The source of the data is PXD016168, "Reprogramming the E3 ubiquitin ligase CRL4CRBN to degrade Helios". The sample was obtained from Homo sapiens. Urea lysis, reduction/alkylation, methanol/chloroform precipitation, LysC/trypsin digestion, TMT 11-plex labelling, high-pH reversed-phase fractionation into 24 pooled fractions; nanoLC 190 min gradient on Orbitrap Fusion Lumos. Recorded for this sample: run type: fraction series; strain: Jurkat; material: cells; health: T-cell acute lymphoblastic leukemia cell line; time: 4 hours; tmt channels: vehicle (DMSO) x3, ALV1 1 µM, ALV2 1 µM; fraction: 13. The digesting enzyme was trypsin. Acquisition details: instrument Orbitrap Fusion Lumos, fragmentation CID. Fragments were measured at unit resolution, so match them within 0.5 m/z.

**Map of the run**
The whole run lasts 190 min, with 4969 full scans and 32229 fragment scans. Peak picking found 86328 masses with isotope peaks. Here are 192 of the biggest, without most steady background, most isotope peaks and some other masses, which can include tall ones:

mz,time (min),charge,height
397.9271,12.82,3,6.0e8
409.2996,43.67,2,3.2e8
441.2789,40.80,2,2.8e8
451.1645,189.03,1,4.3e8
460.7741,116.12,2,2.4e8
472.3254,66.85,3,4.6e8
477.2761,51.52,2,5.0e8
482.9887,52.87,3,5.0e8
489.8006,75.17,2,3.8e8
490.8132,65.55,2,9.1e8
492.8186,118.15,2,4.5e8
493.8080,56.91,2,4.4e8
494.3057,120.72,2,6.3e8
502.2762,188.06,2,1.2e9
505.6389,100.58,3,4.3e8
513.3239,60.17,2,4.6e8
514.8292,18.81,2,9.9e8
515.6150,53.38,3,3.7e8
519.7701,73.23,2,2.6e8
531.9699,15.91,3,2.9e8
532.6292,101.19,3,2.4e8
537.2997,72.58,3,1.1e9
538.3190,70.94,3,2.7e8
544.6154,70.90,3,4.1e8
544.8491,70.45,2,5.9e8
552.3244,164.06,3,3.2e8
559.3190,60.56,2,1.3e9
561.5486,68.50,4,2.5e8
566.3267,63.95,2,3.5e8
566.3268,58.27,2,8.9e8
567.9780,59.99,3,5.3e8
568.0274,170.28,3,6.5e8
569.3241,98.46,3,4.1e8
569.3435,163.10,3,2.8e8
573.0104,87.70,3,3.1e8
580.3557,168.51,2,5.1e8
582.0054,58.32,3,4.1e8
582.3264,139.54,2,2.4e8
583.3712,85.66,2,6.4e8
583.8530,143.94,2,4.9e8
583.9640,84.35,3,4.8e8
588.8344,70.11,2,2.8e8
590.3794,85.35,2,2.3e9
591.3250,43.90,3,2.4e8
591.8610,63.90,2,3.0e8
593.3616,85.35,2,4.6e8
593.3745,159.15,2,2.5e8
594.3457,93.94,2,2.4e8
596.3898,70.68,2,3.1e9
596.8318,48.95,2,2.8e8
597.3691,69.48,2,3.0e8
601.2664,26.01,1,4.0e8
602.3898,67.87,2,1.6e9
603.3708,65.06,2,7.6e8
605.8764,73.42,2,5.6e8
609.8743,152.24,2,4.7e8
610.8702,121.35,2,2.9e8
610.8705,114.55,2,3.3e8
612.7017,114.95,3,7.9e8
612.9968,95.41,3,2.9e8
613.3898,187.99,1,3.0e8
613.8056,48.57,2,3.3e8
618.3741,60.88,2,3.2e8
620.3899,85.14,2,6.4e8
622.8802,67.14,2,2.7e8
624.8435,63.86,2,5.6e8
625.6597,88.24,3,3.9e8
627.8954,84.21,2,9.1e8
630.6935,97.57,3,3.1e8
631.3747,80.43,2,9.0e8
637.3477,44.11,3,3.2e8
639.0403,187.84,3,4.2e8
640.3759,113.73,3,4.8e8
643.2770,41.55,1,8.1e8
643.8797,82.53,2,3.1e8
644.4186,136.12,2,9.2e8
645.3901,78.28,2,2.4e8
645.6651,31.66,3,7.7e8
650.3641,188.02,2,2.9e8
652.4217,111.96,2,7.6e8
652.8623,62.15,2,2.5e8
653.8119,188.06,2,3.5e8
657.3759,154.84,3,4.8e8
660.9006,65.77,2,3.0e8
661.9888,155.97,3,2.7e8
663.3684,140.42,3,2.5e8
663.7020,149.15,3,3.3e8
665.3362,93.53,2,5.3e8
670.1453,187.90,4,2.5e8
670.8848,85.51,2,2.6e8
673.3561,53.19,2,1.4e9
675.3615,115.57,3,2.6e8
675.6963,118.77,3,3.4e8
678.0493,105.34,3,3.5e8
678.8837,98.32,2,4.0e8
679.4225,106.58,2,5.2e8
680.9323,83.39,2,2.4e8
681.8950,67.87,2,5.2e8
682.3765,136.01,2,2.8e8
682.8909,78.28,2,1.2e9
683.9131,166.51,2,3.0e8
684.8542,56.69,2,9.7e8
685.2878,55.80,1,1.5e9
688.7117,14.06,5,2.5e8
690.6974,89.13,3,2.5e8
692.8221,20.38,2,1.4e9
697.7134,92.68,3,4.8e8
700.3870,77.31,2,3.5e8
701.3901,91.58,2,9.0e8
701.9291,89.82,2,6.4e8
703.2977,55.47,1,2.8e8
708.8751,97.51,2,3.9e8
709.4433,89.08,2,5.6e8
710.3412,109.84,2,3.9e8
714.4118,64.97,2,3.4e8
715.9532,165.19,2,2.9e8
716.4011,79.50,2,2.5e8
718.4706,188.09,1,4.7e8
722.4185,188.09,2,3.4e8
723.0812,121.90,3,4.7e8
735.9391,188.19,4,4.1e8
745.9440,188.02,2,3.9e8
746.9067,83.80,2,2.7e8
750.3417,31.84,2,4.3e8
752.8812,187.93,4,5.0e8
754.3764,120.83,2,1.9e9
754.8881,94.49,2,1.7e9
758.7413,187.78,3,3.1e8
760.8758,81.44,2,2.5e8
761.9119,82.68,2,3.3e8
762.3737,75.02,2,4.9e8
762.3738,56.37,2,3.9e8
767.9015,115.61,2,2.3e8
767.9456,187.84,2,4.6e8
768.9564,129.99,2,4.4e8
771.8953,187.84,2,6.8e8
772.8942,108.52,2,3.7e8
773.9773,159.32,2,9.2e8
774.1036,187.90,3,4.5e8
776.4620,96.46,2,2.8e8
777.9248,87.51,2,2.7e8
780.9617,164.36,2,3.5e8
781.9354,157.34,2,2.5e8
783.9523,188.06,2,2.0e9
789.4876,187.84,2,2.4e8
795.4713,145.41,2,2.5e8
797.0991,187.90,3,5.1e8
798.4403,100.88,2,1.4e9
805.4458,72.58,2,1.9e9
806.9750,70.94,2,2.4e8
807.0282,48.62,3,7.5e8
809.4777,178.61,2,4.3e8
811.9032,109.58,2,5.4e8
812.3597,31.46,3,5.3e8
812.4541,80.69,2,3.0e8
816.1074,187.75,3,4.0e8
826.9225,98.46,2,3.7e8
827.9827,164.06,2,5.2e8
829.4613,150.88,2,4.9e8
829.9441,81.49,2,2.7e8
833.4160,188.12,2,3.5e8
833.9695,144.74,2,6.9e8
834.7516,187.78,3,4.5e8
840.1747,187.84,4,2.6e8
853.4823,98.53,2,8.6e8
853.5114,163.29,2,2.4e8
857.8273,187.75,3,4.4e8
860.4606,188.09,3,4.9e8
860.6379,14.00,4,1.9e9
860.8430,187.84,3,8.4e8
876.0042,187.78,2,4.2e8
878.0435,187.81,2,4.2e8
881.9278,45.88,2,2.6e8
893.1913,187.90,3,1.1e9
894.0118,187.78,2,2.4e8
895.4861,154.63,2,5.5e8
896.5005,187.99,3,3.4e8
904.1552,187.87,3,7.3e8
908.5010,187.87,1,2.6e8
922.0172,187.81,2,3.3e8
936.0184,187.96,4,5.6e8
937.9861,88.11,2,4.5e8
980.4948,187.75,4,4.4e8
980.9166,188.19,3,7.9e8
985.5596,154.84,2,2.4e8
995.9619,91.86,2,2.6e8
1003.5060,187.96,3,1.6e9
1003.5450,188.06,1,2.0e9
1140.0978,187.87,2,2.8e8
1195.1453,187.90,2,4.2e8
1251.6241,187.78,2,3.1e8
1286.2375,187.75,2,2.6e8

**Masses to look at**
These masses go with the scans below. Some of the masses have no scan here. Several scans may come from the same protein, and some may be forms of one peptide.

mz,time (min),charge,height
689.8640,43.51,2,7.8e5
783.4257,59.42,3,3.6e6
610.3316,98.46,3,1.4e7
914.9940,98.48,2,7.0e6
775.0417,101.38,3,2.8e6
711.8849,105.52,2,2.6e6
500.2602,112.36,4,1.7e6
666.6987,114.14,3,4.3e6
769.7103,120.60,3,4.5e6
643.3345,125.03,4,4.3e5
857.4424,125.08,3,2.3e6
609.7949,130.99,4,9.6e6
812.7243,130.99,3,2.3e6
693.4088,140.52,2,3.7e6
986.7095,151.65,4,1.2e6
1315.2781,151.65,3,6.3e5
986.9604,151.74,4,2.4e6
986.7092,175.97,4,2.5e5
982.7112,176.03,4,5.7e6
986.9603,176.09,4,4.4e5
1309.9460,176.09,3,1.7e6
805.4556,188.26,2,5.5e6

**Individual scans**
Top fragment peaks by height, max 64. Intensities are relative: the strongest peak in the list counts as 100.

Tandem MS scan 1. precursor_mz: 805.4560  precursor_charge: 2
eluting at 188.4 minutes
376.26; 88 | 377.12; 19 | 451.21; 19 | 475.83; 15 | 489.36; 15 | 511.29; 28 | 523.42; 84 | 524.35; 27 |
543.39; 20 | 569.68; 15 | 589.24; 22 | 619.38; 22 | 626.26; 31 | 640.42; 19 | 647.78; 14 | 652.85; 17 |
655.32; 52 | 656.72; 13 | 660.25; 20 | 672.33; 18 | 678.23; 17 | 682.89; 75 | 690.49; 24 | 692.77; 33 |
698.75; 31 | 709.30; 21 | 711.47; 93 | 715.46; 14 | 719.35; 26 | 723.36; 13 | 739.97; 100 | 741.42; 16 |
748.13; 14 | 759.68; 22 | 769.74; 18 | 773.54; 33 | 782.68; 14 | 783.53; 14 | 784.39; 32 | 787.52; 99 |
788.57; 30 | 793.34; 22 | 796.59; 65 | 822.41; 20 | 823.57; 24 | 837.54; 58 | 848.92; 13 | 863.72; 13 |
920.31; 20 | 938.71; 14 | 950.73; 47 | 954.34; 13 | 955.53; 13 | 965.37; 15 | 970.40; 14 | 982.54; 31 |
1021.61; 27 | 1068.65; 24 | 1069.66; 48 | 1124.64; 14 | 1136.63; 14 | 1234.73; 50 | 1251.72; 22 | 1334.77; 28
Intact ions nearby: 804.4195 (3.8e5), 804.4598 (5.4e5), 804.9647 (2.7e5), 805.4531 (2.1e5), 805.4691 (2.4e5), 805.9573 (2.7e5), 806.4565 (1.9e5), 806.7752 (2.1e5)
Putative IDs:
- (tmt)-YLLAFLADDLGGL (99%)
Protein: Isoform 2 of Caspase recruitment domain-containing protein 19 (CARD19, Q96LW7-2)
Annotation: 589.24: y(6) | 619.38: b(3) | 660.25: y(7) | 690.49: b(4) | 773.54: y(8) | 796.59: precursor-18^2 | 837.54: b(5) | 920.31: y(9) | 950.73: b(6) | 1021.61: b(7) | 1136.63: b(8) | 1251.72: b(9)

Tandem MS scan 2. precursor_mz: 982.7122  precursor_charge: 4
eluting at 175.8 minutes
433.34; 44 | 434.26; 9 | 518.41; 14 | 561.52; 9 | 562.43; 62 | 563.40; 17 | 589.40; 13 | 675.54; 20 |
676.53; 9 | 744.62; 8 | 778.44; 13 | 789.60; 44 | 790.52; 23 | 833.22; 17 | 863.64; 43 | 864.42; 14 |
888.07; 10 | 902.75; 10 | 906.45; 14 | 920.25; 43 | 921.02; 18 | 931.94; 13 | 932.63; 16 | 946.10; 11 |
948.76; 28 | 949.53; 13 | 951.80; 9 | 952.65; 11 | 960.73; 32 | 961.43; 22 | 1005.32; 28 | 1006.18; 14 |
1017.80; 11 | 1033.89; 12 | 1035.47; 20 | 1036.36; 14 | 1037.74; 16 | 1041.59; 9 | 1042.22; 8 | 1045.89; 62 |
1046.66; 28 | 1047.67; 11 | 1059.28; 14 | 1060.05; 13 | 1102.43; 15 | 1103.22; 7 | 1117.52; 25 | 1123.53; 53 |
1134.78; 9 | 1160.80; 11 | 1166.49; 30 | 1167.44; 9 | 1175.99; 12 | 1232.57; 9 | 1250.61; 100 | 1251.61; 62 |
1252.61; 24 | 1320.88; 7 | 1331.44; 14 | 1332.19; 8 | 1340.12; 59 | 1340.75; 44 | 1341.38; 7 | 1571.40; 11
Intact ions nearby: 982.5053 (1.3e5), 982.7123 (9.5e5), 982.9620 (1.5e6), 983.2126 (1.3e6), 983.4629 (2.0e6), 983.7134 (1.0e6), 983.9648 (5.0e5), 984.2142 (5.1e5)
Putative IDs:
- (tmt)-DGC(cam)SEQESQPC(cam)AFIGIGNSDQEMQQLNLEGK(tmt) (90%)
Protein: Recombining binding protein suppressor of hairless (RBPJ, Q06330)
Annotation: 433.34: y(2) | 434.26: y(2)+i | 518.41: b(7)^2 | 562.43: y(3) | 563.40: y(3)+i | 675.54: y(4) | 676.53: y(4)+i | 778.44: b(5) | 789.60: y(5) | 790.52: y(5)+i | 863.64: b(13)^2 | 902.75: y(6) | 906.45: b(6) | 948.76: b(15)^2 | 960.73: y(15)^2 | 1005.32: b(16)^2 | 1033.89: b(17)^2 | 1035.47: b(7) | 1036.36: b(7)+i | 1045.89: y(17)^2 | 1102.43: y(18)^2 | 1175.99: y(19)^2 | 1232.57: b(9)-18 | 1250.61: b(9) | 1251.61: b(9)+i | 1340.12: y(22)^2

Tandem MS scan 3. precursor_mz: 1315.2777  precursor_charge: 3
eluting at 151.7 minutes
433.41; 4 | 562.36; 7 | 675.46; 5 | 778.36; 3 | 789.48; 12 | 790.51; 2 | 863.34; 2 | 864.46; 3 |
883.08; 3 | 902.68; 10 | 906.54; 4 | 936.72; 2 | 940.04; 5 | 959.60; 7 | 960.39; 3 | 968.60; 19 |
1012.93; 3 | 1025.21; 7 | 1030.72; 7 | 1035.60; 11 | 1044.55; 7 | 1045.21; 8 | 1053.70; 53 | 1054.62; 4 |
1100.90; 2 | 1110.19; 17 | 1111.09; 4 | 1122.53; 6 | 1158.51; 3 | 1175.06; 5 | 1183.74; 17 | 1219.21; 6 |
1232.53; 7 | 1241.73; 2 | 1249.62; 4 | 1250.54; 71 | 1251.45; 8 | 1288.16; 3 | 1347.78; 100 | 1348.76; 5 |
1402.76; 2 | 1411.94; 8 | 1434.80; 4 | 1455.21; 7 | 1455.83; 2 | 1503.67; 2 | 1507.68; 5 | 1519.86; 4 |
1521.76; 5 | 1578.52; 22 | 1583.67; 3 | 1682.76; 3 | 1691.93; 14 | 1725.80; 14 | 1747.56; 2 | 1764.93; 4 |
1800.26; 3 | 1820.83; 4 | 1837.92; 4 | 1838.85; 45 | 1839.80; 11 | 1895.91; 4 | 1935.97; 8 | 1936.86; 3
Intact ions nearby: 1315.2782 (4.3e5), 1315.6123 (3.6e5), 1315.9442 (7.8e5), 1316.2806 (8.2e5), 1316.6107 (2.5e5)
Compared with scan 2, the neutral mass is about 15.99 Da heavier. The peaks in common include that scan's b(5), b(6), b(7), b(9), y(2), y(4), y(5) and y(6). Shifted by that mass, divided by the ion's charge: that scan's y(15)^2 to 968.60, y(17)^2 to 1053.70, y(18)^2 to 1110.19, y(19)^2 to 1183.74.
Putative IDs:
- (tmt)-DGC(cam)SEQESQPC(cam)AFIGIGNSDQEM(ox)QQLNLEGK(tmt) (99%)
Protein: Recombining binding protein suppressor of hairless (RBPJ, Q06330)
Annotation: 433.41: y(2) | 675.46: y(4) | 778.36: b(5) | 789.48: y(5) | 790.51: y(5)+i | 883.08: y(13)^2 | 902.68: y(6) | 906.54: b(6) | 968.60: y(15)^2 | 1030.72: y(7) | 1035.60: b(7) | 1053.70: y(17)^2 | 1110.19: y(18)^2 | 1122.53: b(8) | 1183.74: y(19)^2 | 1219.21: y(20)^2 | 1232.53: b(9)-18 | 1250.54: b(9) | 1251.45: b(9)+i | 1347.78: y(22)^2 or b(10) | 1402.76: y(23)-18^2 | 1411.94: y(23)^2 | 1434.80: y(10) | 1455.21: y(24)^2 | 1507.68: b(11) | 1519.86: y(25)^2 | 1521.76: b(25)^2 | 1578.52: b(26)^2 or b(12) | 1691.93: y(28)^2 or b(28)^2 | 1725.80: b(13) | 1764.93: y(13) | 1820.83: b(14)-18 | 1838.85: b(14) | 1839.80: b(14)+i | 1895.91: b(15) | 1935.97: y(15) | 1936.86: y(15)+i

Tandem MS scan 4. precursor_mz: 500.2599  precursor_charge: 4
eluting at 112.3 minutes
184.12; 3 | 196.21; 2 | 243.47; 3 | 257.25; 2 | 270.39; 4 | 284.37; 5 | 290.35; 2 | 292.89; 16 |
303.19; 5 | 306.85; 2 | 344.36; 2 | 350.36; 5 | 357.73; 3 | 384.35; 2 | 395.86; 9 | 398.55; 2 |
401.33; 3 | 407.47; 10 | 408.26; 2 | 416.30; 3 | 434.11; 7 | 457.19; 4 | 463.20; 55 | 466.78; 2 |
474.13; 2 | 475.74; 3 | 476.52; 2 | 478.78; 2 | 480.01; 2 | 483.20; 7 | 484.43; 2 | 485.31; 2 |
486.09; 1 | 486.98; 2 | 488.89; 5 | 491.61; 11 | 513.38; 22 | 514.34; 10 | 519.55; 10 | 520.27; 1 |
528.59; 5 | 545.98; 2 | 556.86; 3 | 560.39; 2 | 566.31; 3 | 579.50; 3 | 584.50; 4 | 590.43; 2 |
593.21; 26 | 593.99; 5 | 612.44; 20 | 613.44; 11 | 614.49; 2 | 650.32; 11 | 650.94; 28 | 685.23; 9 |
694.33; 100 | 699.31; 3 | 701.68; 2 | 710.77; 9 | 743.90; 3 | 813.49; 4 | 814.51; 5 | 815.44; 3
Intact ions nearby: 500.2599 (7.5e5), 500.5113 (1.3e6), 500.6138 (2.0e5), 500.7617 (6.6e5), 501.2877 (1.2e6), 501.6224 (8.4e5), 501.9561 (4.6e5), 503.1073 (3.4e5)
Putative IDs:
- (tmt)-PWVSDFSHPHYLAGR (99%)
Protein: Cytosolic non-specific dipeptidase (CNDP2, Q96KP4)
Annotation: 303.19: y(3) | 395.86: y(10)^3 | 407.47: y(7)^2 | 416.30: y(4) | 463.20: y(12)^3 | 513.38: b(2) | 514.34: b(2)+i | 519.55: y(9)^2 | 579.50: y(5) | 593.21: y(10)^2 or b(8)^2 | 612.44: b(3) | 613.44: b(3)+i | 650.32: y(11)^2 | 685.23: y(12)-18^2 or y(12)-17^2 | 694.33: y(12)^2 | 710.77: b(10)^2 | 813.49: y(7) | 814.51: b(5) | 815.44: b(5)+i

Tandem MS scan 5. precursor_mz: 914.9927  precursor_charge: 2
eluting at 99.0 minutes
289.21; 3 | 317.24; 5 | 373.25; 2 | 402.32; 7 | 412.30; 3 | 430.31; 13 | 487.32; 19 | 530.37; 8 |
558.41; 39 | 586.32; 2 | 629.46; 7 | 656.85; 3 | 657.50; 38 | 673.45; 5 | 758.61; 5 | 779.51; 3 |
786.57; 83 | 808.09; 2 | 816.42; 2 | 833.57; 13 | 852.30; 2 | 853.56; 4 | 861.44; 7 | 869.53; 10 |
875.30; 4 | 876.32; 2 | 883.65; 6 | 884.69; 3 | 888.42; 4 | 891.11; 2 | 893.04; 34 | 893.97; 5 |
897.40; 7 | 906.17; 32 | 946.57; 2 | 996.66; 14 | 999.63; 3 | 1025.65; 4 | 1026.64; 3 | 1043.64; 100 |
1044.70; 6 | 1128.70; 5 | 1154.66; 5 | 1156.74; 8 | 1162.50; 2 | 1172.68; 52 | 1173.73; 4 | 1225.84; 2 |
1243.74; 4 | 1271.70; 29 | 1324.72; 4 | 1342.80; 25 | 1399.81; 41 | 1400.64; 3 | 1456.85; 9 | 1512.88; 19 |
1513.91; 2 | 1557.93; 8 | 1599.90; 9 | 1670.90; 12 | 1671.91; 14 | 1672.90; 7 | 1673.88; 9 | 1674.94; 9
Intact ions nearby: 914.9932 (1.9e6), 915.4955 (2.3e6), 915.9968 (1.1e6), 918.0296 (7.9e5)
Putative IDs:
- (tmt)-SLGAVEPIC(cam)SVNTPR (99%)
Protein: Tyrosine-protein phosphatase non-receptor type 7 (PTPN7, P35236)
Annotation: 289.21: a(1) | 317.24: b(1) | 373.25: y(3) | 402.32: a(2) | 412.30: b(2)-18 | 430.31: b(2) | 487.32: y(4) or b(3) | 530.37: a(4) | 558.41: b(4) | 586.32: y(5) | 629.46: a(5) | 657.50: b(5) | 673.45: y(6) | 758.61: a(6) | 786.57: b(6) | 816.42: y(7)-17 | 833.57: y(7) | 883.65: b(7) | 884.69: b(7)+i | 906.17: precursor-18^2 | 946.57: y(8) | 996.66: b(8) | 1025.65: y(9)-18 | 1043.64: y(9) | 1044.70: y(9)+i | 1128.70: a(9) | 1154.66: y(10)-18 | 1156.74: b(9) | 1172.68: y(10) | 1173.73: y(10)+i | 1225.84: b(10)-18 | 1243.74: b(10) | 1271.70: y(11) | 1342.80: y(12) or b(11) | 1399.81: y(13) | 1400.64: y(13)+i | 1456.85: b(12) | 1512.88: y(14) | 1513.91: y(14)+i | 1557.93: b(13)

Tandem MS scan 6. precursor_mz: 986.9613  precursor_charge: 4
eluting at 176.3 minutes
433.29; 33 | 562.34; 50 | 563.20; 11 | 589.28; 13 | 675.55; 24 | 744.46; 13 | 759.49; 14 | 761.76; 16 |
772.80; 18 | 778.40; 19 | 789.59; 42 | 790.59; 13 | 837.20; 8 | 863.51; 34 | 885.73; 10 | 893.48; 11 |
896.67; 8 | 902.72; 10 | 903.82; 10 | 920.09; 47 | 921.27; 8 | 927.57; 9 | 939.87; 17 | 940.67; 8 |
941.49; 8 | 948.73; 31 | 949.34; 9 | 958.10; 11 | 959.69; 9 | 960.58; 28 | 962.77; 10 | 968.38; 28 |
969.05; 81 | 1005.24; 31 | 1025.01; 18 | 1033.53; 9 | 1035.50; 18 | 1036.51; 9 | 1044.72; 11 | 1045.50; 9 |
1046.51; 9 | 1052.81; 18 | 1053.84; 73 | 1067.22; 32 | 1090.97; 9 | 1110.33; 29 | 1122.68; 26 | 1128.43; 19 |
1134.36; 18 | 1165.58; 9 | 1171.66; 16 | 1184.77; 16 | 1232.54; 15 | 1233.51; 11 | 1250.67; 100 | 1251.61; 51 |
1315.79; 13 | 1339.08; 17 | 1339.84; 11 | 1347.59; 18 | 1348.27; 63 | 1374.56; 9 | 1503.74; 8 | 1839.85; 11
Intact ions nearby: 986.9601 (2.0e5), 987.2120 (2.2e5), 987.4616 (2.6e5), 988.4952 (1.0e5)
Putative IDs:
- (tmt)-DGC(cam)SEQESQPC(cam)AFIGIGNSDQEM(ox)QQLNLEGK(tmt) at M+1 (95%)
Protein: Recombining binding protein suppressor of hairless (RBPJ, Q06330)
Annotation: 433.29: y(2) | 562.34: y(3) or b(3) | 675.55: y(4) | 778.40: b(5) | 789.59: y(5) | 790.59: y(5)+i | 863.51: b(13)^2 | 902.72: y(6) | 920.09: b(14)^2 | 948.73: b(15)^2 | 959.69: y(15)-18^2 | 968.38: y(15)^2 | 1005.24: b(16)^2 | 1033.53: b(17)^2 | 1035.50: b(7) | 1036.51: b(7)+i | 1044.72: y(17)-18^2 | 1053.84: y(17)^2 | 1090.97: b(18)^2 | 1110.33: y(18)^2 | 1122.68: b(8) | 1134.36: b(19)^2 | 1232.54: b(9)-18 | 1233.51: b(9)-18+i | 1250.67: b(9) | 1251.61: b(9)+i | 1347.59: b(10)

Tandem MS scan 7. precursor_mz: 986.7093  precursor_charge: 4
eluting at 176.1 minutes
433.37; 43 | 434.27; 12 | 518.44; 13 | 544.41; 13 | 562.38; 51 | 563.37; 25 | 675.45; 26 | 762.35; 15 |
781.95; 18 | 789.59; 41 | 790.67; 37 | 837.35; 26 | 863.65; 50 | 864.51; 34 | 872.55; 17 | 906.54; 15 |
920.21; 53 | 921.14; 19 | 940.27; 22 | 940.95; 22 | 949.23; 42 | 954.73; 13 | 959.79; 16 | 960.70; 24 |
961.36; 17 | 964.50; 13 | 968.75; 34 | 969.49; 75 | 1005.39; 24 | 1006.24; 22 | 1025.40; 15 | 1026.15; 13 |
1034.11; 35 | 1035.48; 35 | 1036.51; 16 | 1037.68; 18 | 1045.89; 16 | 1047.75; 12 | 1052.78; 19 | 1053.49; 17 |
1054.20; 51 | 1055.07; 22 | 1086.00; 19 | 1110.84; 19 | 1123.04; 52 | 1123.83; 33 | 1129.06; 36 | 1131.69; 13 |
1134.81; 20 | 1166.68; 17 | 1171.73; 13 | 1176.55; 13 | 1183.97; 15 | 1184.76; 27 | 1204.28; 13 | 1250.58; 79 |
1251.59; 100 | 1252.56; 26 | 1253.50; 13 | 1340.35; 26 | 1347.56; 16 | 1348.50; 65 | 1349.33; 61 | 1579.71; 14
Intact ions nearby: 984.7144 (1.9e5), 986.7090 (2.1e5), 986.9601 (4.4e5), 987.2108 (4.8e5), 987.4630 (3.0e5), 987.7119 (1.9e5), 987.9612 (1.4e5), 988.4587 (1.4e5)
Same neutral mass as scan 3, in a different charge state, but 24 min later. Recurring here: that scan's b(7), b(9), y(2), y(4), y(5), y(15)^2, y(17)^2 and y(19)^2.
Putative IDs:
- (tmt)-DGC(cam)SEQESQPC(cam)AFIGIGNSDQEM(ox)QQLNLEGK(tmt) (90%)
Protein: Recombining binding protein suppressor of hairless (RBPJ, Q06330)
Annotation: 433.37: y(2) | 434.27: y(2)+i | 518.44: b(7)^2 | 544.41: y(3)-18 | 562.38: y(3) | 563.37: y(3)+i | 675.45: y(4) | 781.95: y(11)^2 | 789.59: y(5) | 906.54: b(6) | 968.75: y(15)^2 | 1025.40: y(16)^2 | 1035.48: b(7) | 1036.51: b(7)+i | 1053.49: y(17)^2 | 1183.97: y(19)^2 | 1250.58: b(9) | 1347.56: b(10)

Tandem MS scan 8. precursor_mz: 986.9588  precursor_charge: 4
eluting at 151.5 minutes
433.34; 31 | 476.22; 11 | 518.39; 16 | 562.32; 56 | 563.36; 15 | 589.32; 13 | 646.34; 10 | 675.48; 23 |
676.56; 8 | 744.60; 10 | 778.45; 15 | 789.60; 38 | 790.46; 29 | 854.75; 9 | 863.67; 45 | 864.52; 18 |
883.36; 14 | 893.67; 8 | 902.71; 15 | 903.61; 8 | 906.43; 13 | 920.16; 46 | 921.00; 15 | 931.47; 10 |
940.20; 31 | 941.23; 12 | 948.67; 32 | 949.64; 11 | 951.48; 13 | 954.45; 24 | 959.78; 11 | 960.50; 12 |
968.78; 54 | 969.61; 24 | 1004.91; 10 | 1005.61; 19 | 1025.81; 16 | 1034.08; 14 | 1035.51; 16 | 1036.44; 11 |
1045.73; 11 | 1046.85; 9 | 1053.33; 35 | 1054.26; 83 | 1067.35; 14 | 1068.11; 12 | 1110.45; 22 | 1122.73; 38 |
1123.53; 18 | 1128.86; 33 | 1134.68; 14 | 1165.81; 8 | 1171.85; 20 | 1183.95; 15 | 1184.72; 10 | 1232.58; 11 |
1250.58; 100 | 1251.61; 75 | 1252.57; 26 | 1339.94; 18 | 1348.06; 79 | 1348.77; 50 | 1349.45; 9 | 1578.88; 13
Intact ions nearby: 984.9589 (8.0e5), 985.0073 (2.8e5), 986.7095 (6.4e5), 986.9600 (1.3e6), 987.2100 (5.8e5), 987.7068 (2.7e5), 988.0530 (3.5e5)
Putative IDs:
- (tmt)-DGC(cam)SEQESQPC(cam)AFIGIGNSDQEM(ox)QQLNLEGK(tmt) at M+1 (25%)
- (tmt)-DGC(cam)SEQESQPC(cam)AFIGIGNSDQEM(ox)QQLN(deam)LEGK(tmt) (20%)
- (tmt)-DGC(cam)SEQESQPC(cam)AFIGIGN(deam)SDQEM(ox)QQLNLEGK(tmt) (10%)
- (tmt)-DGC(cam)SEQESQ(deam)PC(cam)AFIGIGNSDQEM(ox)QQLNLEGK(tmt) (10%)
- other (35%)
Protein: Recombining binding protein suppressor of hairless (RBPJ, Q06330), if the peptide is right
Annotation for the first candidate: 433.34: y(2) | 562.32: b(3) or y(3) | 675.48: y(4) | 676.56: y(4)+i | 778.45: b(5) | 789.60: y(5) | 902.71: y(6) | 903.61: y(6)+i | 906.43: b(6) | 920.16: b(14)^2 | 940.20: y(14)^2 | 948.67: b(15)^2 | 968.78: y(15)^2 | 1004.91: b(16)^2 | 1035.51: b(7) | 1036.44: b(7)+i | 1053.33: y(17)^2 | 1110.45: y(18)^2 | 1183.95: y(19)^2 | 1232.58: b(9)-18 | 1250.58: b(9) | 1251.61: b(9)+i | 1348.06: y(22)^2

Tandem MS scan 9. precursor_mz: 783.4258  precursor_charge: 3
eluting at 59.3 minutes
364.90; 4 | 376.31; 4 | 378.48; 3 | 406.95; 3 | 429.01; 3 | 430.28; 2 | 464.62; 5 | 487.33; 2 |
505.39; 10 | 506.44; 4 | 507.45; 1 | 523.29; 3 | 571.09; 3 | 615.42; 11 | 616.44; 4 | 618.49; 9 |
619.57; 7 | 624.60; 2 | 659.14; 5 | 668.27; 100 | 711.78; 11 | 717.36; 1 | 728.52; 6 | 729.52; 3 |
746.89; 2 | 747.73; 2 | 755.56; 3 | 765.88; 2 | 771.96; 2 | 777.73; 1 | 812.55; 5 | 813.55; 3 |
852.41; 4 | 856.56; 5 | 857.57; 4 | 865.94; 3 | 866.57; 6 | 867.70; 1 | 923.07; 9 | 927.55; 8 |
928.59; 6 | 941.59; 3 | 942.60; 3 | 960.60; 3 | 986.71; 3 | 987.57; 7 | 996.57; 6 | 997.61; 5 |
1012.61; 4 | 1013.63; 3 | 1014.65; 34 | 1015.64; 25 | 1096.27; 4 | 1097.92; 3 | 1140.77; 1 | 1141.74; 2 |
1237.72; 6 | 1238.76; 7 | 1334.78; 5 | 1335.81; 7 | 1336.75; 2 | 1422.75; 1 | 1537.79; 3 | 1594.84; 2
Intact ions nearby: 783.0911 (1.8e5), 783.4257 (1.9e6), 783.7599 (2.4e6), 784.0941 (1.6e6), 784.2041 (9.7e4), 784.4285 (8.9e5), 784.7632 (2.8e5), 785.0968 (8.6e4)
Putative IDs:
- (tmt)-AEGQLQASPPGAAEGHLEK(tmt) (99%)
Protein: Isoform 2 of NADH dehydrogenase [ubiquinone] flavoprotein 3, mitochondrial (NDUFV3, P56181-2)
Annotation: 376.31: y(1) | 378.48: y(4)^2 | 406.95: y(5)^2 | 430.28: b(2) | 505.39: y(2) | 506.44: y(2)+i | 571.09: y(9)^2 | 615.42: b(4) | 616.44: b(4)+i | 618.49: y(3) | 668.27: y(11)^2 | 711.78: y(12)^2 | 728.52: b(5) | 729.52: b(5)+i | 755.56: y(4) | 812.55: y(5) | 813.55: y(5)+i | 856.56: b(6) | 865.94: b(16)^2 | 927.55: b(7) | 928.59: b(7)+i | 941.59: y(6) | 996.57: b(8)-18 | 1012.61: y(7) | 1013.63: y(7)+i | 1014.65: b(8) | 1015.64: b(8)+i | 1140.77: y(9) | 1237.72: y(10) | 1334.78: y(11) | 1336.75: b(12)

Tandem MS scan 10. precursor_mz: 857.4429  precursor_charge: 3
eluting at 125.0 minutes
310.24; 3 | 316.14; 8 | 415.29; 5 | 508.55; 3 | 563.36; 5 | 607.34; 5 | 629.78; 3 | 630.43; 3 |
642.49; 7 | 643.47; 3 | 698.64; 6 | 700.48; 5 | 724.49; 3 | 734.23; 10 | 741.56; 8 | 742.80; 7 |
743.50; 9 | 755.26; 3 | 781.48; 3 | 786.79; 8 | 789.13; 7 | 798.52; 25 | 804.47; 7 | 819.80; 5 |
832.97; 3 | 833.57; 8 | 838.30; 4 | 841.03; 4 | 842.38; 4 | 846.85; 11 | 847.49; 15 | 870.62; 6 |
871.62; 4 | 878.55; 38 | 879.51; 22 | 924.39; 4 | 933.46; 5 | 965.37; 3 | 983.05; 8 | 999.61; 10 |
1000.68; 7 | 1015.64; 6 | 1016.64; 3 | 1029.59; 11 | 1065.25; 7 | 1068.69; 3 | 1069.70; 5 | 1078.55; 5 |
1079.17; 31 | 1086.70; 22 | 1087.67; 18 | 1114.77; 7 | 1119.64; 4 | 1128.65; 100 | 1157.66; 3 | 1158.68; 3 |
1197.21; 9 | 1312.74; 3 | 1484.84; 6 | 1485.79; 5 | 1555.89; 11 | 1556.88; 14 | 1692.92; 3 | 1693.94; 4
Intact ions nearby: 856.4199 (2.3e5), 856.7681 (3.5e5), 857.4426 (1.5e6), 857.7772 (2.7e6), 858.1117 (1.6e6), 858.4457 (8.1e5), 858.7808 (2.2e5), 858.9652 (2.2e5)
Putative IDs:
- (tmt)-LVAEVEESPETAAHPGPIVVHC(cam) (99%)
Protein: Tyrosine-protein phosphatase non-receptor type 7 (PTPN7, P35236)
Annotation: 316.14: y(2) | 415.29: y(3) | 642.49: b(4) | 643.47: b(4)+i | 698.64: b(11)-18^2 | 724.49: y(6) | 734.23: b(12)-18^2 or y(14)-18^2 | 741.56: b(5) | 781.48: y(7) | 798.52: b(21)^3 | 846.85: b(14)^2 | 870.62: b(6) | 871.62: b(6)+i | 878.55: y(8) | 879.51: y(8)+i | 999.61: b(7) | 1000.68: b(7)+i | 1015.64: y(9) | 1016.64: y(9)+i | 1065.25: y(20)^2 | 1086.70: b(8) or y(10) | 1114.77: y(21)^2 | 1157.66: y(11) | 1312.74: b(10) | 1555.89: b(13) | 1692.92: b(14) | 1693.94: b(14)+i

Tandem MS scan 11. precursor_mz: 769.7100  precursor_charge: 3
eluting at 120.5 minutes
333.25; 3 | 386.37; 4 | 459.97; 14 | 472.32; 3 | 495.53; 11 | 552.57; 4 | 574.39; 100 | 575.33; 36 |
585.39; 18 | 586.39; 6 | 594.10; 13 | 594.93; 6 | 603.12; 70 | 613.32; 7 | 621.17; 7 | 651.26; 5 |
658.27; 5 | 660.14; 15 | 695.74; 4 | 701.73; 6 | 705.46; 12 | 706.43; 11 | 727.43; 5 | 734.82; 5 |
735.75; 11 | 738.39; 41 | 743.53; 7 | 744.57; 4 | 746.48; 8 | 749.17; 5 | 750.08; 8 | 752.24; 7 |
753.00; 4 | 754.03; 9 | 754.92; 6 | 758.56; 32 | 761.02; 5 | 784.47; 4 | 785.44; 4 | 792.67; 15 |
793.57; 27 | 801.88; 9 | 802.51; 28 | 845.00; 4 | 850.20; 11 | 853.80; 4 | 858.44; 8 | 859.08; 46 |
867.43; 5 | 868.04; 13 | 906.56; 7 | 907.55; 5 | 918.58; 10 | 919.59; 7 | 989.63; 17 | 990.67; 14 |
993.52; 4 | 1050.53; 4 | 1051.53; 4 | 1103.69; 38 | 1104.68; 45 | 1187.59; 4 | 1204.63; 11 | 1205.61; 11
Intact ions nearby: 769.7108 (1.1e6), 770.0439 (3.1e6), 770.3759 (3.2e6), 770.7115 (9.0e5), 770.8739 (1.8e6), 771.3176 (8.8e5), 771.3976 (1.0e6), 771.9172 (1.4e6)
Putative IDs:
- (tmt)-QNLWFANPGGSNSMPSQSR (99%)
Protein: Protein Smaug homolog 2 (SAMD4B, Q5PRF9)
Annotation: 459.97: b(5)^2 | 472.32: b(2) | 495.53: b(6)^2 | 574.39: y(5) | 575.33: y(5)+i | 585.39: b(3) | 586.39: b(3)+i | 603.12: y(12)^2 | 660.14: y(13)^2 | 705.46: y(6) | 743.53: a(4) | 758.56: b(12)^2 | 801.88: b(13)^2 | 906.56: y(8) | 907.55: y(8)+i | 918.58: b(5) or y(17)^2 | 989.63: b(6) | 993.52: y(9) | 1050.53: y(10) | 1103.69: b(7) | 1187.59: y(12)-17 | 1204.63: y(12)

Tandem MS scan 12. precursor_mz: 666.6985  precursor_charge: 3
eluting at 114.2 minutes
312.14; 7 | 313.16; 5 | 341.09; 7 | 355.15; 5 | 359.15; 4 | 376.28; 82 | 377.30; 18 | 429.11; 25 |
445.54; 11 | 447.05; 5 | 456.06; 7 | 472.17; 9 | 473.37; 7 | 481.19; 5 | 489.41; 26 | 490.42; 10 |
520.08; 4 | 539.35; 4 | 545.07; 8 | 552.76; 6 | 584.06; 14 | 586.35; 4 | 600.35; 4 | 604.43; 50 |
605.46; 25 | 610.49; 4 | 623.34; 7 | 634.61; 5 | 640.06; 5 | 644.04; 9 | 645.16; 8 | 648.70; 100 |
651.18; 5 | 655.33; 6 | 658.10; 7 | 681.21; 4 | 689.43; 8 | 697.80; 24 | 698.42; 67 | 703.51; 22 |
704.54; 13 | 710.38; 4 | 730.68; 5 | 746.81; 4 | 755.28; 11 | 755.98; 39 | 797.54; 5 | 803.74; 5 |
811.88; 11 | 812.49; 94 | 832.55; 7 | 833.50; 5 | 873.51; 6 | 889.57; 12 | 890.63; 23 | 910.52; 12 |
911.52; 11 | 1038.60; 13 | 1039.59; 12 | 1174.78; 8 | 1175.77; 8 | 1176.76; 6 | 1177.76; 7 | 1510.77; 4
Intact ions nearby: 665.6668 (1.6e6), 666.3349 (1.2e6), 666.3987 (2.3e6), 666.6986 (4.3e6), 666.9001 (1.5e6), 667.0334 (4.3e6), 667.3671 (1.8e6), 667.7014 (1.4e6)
Putative IDs:
- (tmt)-ETYSSLQQEVDIK(tmt) (99%)
Protein: Kinesin-like protein KIF3B (KIF3B, O15066)
Annotation: 376.28: y(1) | 377.30: y(1)+i | 489.41: y(2) | 490.42: y(2)+i | 545.07: y(7)^2 | 584.06: b(8)^2 | 586.35: y(3)-18 | 604.43: y(3) | 605.46: y(3)+i | 623.34: b(3) | 648.70: b(9)^2 | 697.80: b(10)^2 | 703.51: y(4) | 710.38: b(4) | 755.28: b(11)^2 | 797.54: b(5) | 832.55: y(5) | 910.52: b(6) | 1038.60: b(7)

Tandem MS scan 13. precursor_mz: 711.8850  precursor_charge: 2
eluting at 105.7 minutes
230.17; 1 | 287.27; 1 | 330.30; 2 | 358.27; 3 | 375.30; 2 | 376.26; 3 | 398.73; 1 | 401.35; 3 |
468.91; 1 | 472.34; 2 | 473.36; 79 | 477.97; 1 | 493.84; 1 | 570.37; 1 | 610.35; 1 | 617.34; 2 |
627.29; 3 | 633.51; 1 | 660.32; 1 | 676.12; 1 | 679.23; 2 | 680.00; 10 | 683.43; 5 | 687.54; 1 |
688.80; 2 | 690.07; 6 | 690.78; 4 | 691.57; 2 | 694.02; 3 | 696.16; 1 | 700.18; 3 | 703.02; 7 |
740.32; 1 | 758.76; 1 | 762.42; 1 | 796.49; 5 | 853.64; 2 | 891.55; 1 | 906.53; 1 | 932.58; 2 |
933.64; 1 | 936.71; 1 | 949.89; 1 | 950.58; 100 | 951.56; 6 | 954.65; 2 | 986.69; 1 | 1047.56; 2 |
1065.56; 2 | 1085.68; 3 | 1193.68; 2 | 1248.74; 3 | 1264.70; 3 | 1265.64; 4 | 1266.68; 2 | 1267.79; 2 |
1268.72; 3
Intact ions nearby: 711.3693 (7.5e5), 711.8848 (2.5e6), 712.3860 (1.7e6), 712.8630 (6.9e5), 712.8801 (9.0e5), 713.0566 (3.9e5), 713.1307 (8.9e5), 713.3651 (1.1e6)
Putative IDs:
- (tmt)-GADPLIGTMYR (99%)
Protein: Ankyrin repeat- and BTB/POZ domain-containing protein 3 (ABTB3, A6QL63)
Annotation: 358.27: b(2) | 473.36: b(3) | 627.29: y(5) | 683.43: b(5) | 703.02: precursor-18^2 | 796.49: b(6) | 950.58: y(8) | 951.56: y(8)+i | 954.65: b(8) | 1085.68: b(9) | 1248.74: b(10)

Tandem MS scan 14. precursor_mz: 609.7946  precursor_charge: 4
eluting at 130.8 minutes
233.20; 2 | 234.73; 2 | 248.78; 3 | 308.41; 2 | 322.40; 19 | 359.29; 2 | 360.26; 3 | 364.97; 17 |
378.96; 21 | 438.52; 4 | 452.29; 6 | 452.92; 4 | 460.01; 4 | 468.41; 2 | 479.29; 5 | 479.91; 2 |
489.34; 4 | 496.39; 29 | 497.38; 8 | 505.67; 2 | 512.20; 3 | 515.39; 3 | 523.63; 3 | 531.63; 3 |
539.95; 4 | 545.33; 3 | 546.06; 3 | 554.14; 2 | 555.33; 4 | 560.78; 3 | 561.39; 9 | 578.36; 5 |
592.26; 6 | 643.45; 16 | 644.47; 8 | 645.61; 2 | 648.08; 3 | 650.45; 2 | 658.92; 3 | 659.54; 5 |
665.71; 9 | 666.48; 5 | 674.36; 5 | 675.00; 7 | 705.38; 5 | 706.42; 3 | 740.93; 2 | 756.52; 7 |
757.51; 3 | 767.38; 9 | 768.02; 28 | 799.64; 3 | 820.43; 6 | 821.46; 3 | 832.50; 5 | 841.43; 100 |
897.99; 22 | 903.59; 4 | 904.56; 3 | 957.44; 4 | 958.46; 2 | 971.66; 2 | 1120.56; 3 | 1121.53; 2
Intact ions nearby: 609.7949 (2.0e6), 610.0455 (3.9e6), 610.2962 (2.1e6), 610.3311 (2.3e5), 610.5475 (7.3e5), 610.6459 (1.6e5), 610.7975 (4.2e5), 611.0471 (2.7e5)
Putative IDs:
- (tmt)-EHFIFWQVYHDSEEGQR (99%)
Protein: UBX domain-containing protein 7 (UBXN7, O94888)
Annotation: 322.40: b(3)^2 | 359.29: b(1) | 360.26: y(3) | 378.96: b(4)^2 | 452.29: b(5)^2 | 489.34: y(4) | 496.39: b(2) | 497.38: b(2)+i | 545.33: b(6)^2 | 560.78: y(9)^2 | 643.45: b(3) | 644.47: b(3)+i | 658.92: b(8)^2 | 665.71: y(11)-18^2 or y(11)-17^2 | 674.36: y(11)^2 | 705.38: y(6) | 756.52: b(4) | 757.51: b(4)+i | 767.38: y(12)^2 | 820.43: y(7) | 821.46: y(7)+i | 903.59: b(5) | 904.56: b(5)+i | 957.44: y(8) | 958.46: y(8)+i | 1120.56: y(9) | 1121.53: y(9)+i

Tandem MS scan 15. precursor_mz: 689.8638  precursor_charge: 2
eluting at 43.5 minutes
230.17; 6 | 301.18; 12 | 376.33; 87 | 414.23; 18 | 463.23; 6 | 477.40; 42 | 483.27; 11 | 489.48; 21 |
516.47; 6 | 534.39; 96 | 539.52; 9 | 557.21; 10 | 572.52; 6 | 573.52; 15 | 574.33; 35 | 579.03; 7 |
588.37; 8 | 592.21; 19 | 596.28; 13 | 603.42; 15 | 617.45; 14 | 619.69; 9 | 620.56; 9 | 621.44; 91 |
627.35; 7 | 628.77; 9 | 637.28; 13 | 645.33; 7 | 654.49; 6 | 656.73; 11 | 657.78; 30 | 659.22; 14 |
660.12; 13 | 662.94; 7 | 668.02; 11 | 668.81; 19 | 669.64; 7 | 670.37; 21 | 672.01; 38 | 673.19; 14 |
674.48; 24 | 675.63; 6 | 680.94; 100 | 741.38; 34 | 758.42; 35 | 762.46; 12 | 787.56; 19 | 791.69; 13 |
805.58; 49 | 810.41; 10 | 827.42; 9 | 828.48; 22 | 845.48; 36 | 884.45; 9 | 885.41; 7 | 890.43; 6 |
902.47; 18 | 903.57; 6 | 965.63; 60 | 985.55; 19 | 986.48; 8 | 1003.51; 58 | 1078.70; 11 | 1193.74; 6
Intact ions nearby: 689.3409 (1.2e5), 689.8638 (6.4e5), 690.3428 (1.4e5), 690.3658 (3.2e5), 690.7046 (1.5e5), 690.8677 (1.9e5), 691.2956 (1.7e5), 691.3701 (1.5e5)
Putative IDs:
- NADLC(cam)IASGTK(tmt) (99%)
Protein: Recombining binding protein suppressor of hairless (RBPJ, Q06330)
Annotation: 301.18: b(3) | 376.33: y(1) | 414.23: b(4) | 477.40: y(2) | 483.27: y(7)^2 | 516.47: y(3)-18 | 534.39: y(3) | 557.21: b(5)-17 | 574.33: b(5) | 603.42: y(4)-18 | 621.44: y(4) | 670.37: b(6)-17 | 674.48: y(5)-18 | 675.63: y(5)-18+i | 680.94: precursor-18^2 | 741.38: b(7)-17 | 758.42: b(7) | 787.56: y(6)-18 | 805.58: y(6) | 827.42: b(8)-18 | 828.48: b(8)-17 | 845.48: b(8) | 884.45: b(9)-18 | 902.47: b(9) | 903.57: b(9)+i | 965.63: y(7) | 985.55: b(10)-18 | 1003.51: b(10) | 1078.70: y(8) | 1193.74: y(9)

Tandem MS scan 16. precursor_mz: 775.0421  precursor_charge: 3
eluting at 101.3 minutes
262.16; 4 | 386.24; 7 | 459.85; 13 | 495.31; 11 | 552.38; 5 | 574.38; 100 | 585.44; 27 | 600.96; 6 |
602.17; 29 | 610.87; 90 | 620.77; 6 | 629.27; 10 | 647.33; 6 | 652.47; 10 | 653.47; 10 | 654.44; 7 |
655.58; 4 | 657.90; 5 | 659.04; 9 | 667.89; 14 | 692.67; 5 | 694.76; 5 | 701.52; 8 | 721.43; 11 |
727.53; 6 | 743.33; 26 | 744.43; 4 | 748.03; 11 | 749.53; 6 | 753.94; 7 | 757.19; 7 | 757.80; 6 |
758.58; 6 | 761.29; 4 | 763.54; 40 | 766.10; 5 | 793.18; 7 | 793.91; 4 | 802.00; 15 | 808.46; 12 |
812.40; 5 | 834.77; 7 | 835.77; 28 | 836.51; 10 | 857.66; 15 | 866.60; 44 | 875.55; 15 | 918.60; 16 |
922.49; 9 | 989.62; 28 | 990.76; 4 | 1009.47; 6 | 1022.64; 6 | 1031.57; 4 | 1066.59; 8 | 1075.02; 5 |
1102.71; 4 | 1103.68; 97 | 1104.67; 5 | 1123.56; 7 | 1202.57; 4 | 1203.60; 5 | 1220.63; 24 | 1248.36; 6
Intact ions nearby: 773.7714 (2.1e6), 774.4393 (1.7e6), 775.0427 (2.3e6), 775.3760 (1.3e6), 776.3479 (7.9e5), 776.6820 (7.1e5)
Relative to scan 11, the neutral mass is about 16.00 Da heavier. Recurring here: scan 11's b(3), b(5)^2, b(6), b(7), b(12)^2, b(13)^2 and y(5). Moved by the same mass: scan 11's y(6) to 721.43, y(8) to 922.49, y(9) to 1009.47, y(10) to 1066.59, y(12) to 1220.63.
Putative IDs:
- (tmt)-QNLWFANPGGSNSM(ox)PSQSR (99%)
Protein: Protein Smaug homolog 2 (SAMD4B, Q5PRF9)
Annotation: 262.16: y(2) | 459.85: b(5)^2 | 574.38: y(5) | 585.44: b(3) | 610.87: y(12)^2 | 629.27: b(9)^2 | 657.90: b(10)^2 | 659.04: y(13)-18^2 | 667.89: y(13)^2 | 701.52: b(11)^2 | 721.43: y(6) | 749.53: b(12)-18^2 | 758.58: b(12)^2 | 802.00: b(13)^2 | 808.46: y(7) | 866.60: b(14)-18^2 | 875.55: b(14)^2 | 918.60: b(5) | 922.49: y(8) | 989.62: b(6) | 990.76: b(6)+i | 1009.47: y(9) | 1022.64: b(17)-18^2 | 1031.57: b(17)^2 | 1066.59: y(10) | 1075.02: b(18)^2 | 1103.68: b(7) | 1104.67: b(7)+i | 1123.56: y(11) | 1202.57: y(12)-18 | 1203.60: y(12)-17 | 1220.63: y(12)

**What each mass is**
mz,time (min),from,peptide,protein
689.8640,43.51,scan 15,NADLC(cam)IASGTK(tmt),RBPJ
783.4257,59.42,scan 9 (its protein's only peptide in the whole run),(tmt)-AEGQLQASPPGAAEGHLEK(tmt),NDUFV3 (rests on one peptide)
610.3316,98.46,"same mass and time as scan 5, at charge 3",(tmt)-SLGAVEPIC(cam)SVNTPR,PTPN7
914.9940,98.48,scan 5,(tmt)-SLGAVEPIC(cam)SVNTPR,PTPN7
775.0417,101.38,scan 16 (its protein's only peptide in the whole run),(tmt)-QNLWFANPGGSNSM(ox)PSQSR,SAMD4B (rests on one peptide)
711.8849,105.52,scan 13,(tmt)-GADPLIGTMYR,ABTB3
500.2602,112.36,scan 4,(tmt)-PWVSDFSHPHYLAGR,CNDP2
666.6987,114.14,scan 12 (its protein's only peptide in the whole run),(tmt)-ETYSSLQQEVDIK(tmt),KIF3B (rests on one peptide)
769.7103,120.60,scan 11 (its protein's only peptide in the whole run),(tmt)-QNLWFANPGGSNSMPSQSR,SAMD4B (rests on one peptide)
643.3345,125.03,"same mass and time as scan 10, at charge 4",(tmt)-LVAEVEESPETAAHPGPIVVHC(cam),PTPN7
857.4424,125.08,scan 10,(tmt)-LVAEVEESPETAAHPGPIVVHC(cam),PTPN7
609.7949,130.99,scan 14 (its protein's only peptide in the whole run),(tmt)-EHFIFWQVYHDSEEGQR,UBXN7 (rests on one peptide)
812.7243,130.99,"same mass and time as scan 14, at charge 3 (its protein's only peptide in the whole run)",(tmt)-EHFIFWQVYHDSEEGQR,UBXN7 (rests on one peptide)
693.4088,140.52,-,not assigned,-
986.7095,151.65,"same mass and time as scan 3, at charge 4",(tmt)-DGC(cam)SEQESQPC(cam)AFIGIGNSDQEM(ox)QQLNLEGK(tmt),RBPJ
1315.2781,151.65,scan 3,(tmt)-DGC(cam)SEQESQPC(cam)AFIGIGNSDQEM(ox)QQLNLEGK(tmt),RBPJ
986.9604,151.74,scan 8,(tmt)-DGC(cam)SEQESQPC(cam)AFIGIGNSDQEM(ox)QQLNLEGK(tmt) at M+1 (only a guess),"RBPJ, if the peptide is right"
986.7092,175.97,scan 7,(tmt)-DGC(cam)SEQESQPC(cam)AFIGIGNSDQEM(ox)QQLNLEGK(tmt),RBPJ
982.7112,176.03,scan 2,(tmt)-DGC(cam)SEQESQPC(cam)AFIGIGNSDQEMQQLNLEGK(tmt),RBPJ
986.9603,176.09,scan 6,(tmt)-DGC(cam)SEQESQPC(cam)AFIGIGNSDQEM(ox)QQLNLEGK(tmt) at M+1,RBPJ
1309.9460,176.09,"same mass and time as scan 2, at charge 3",(tmt)-DGC(cam)SEQESQPC(cam)AFIGIGNSDQEMQQLNLEGK(tmt),RBPJ
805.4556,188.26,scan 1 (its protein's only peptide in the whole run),(tmt)-YLLAFLADDLGGL,CARD19 (rests on one peptide)

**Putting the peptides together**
- Scans 2, 3, 6, 7 and 15: 2 peptides of Recombining binding protein suppressor of hairless (RBPJ, Q06330). These scans cover residues 90-120 and 176-186 of its 500 residues. Scan 8 may belong here too.
- Scans 5 and 10: 2 peptides of Tyrosine-protein phosphatase non-receptor type 7 (PTPN7, P35236). These scans cover residues 54-68 and 270-291 of its 360 residues.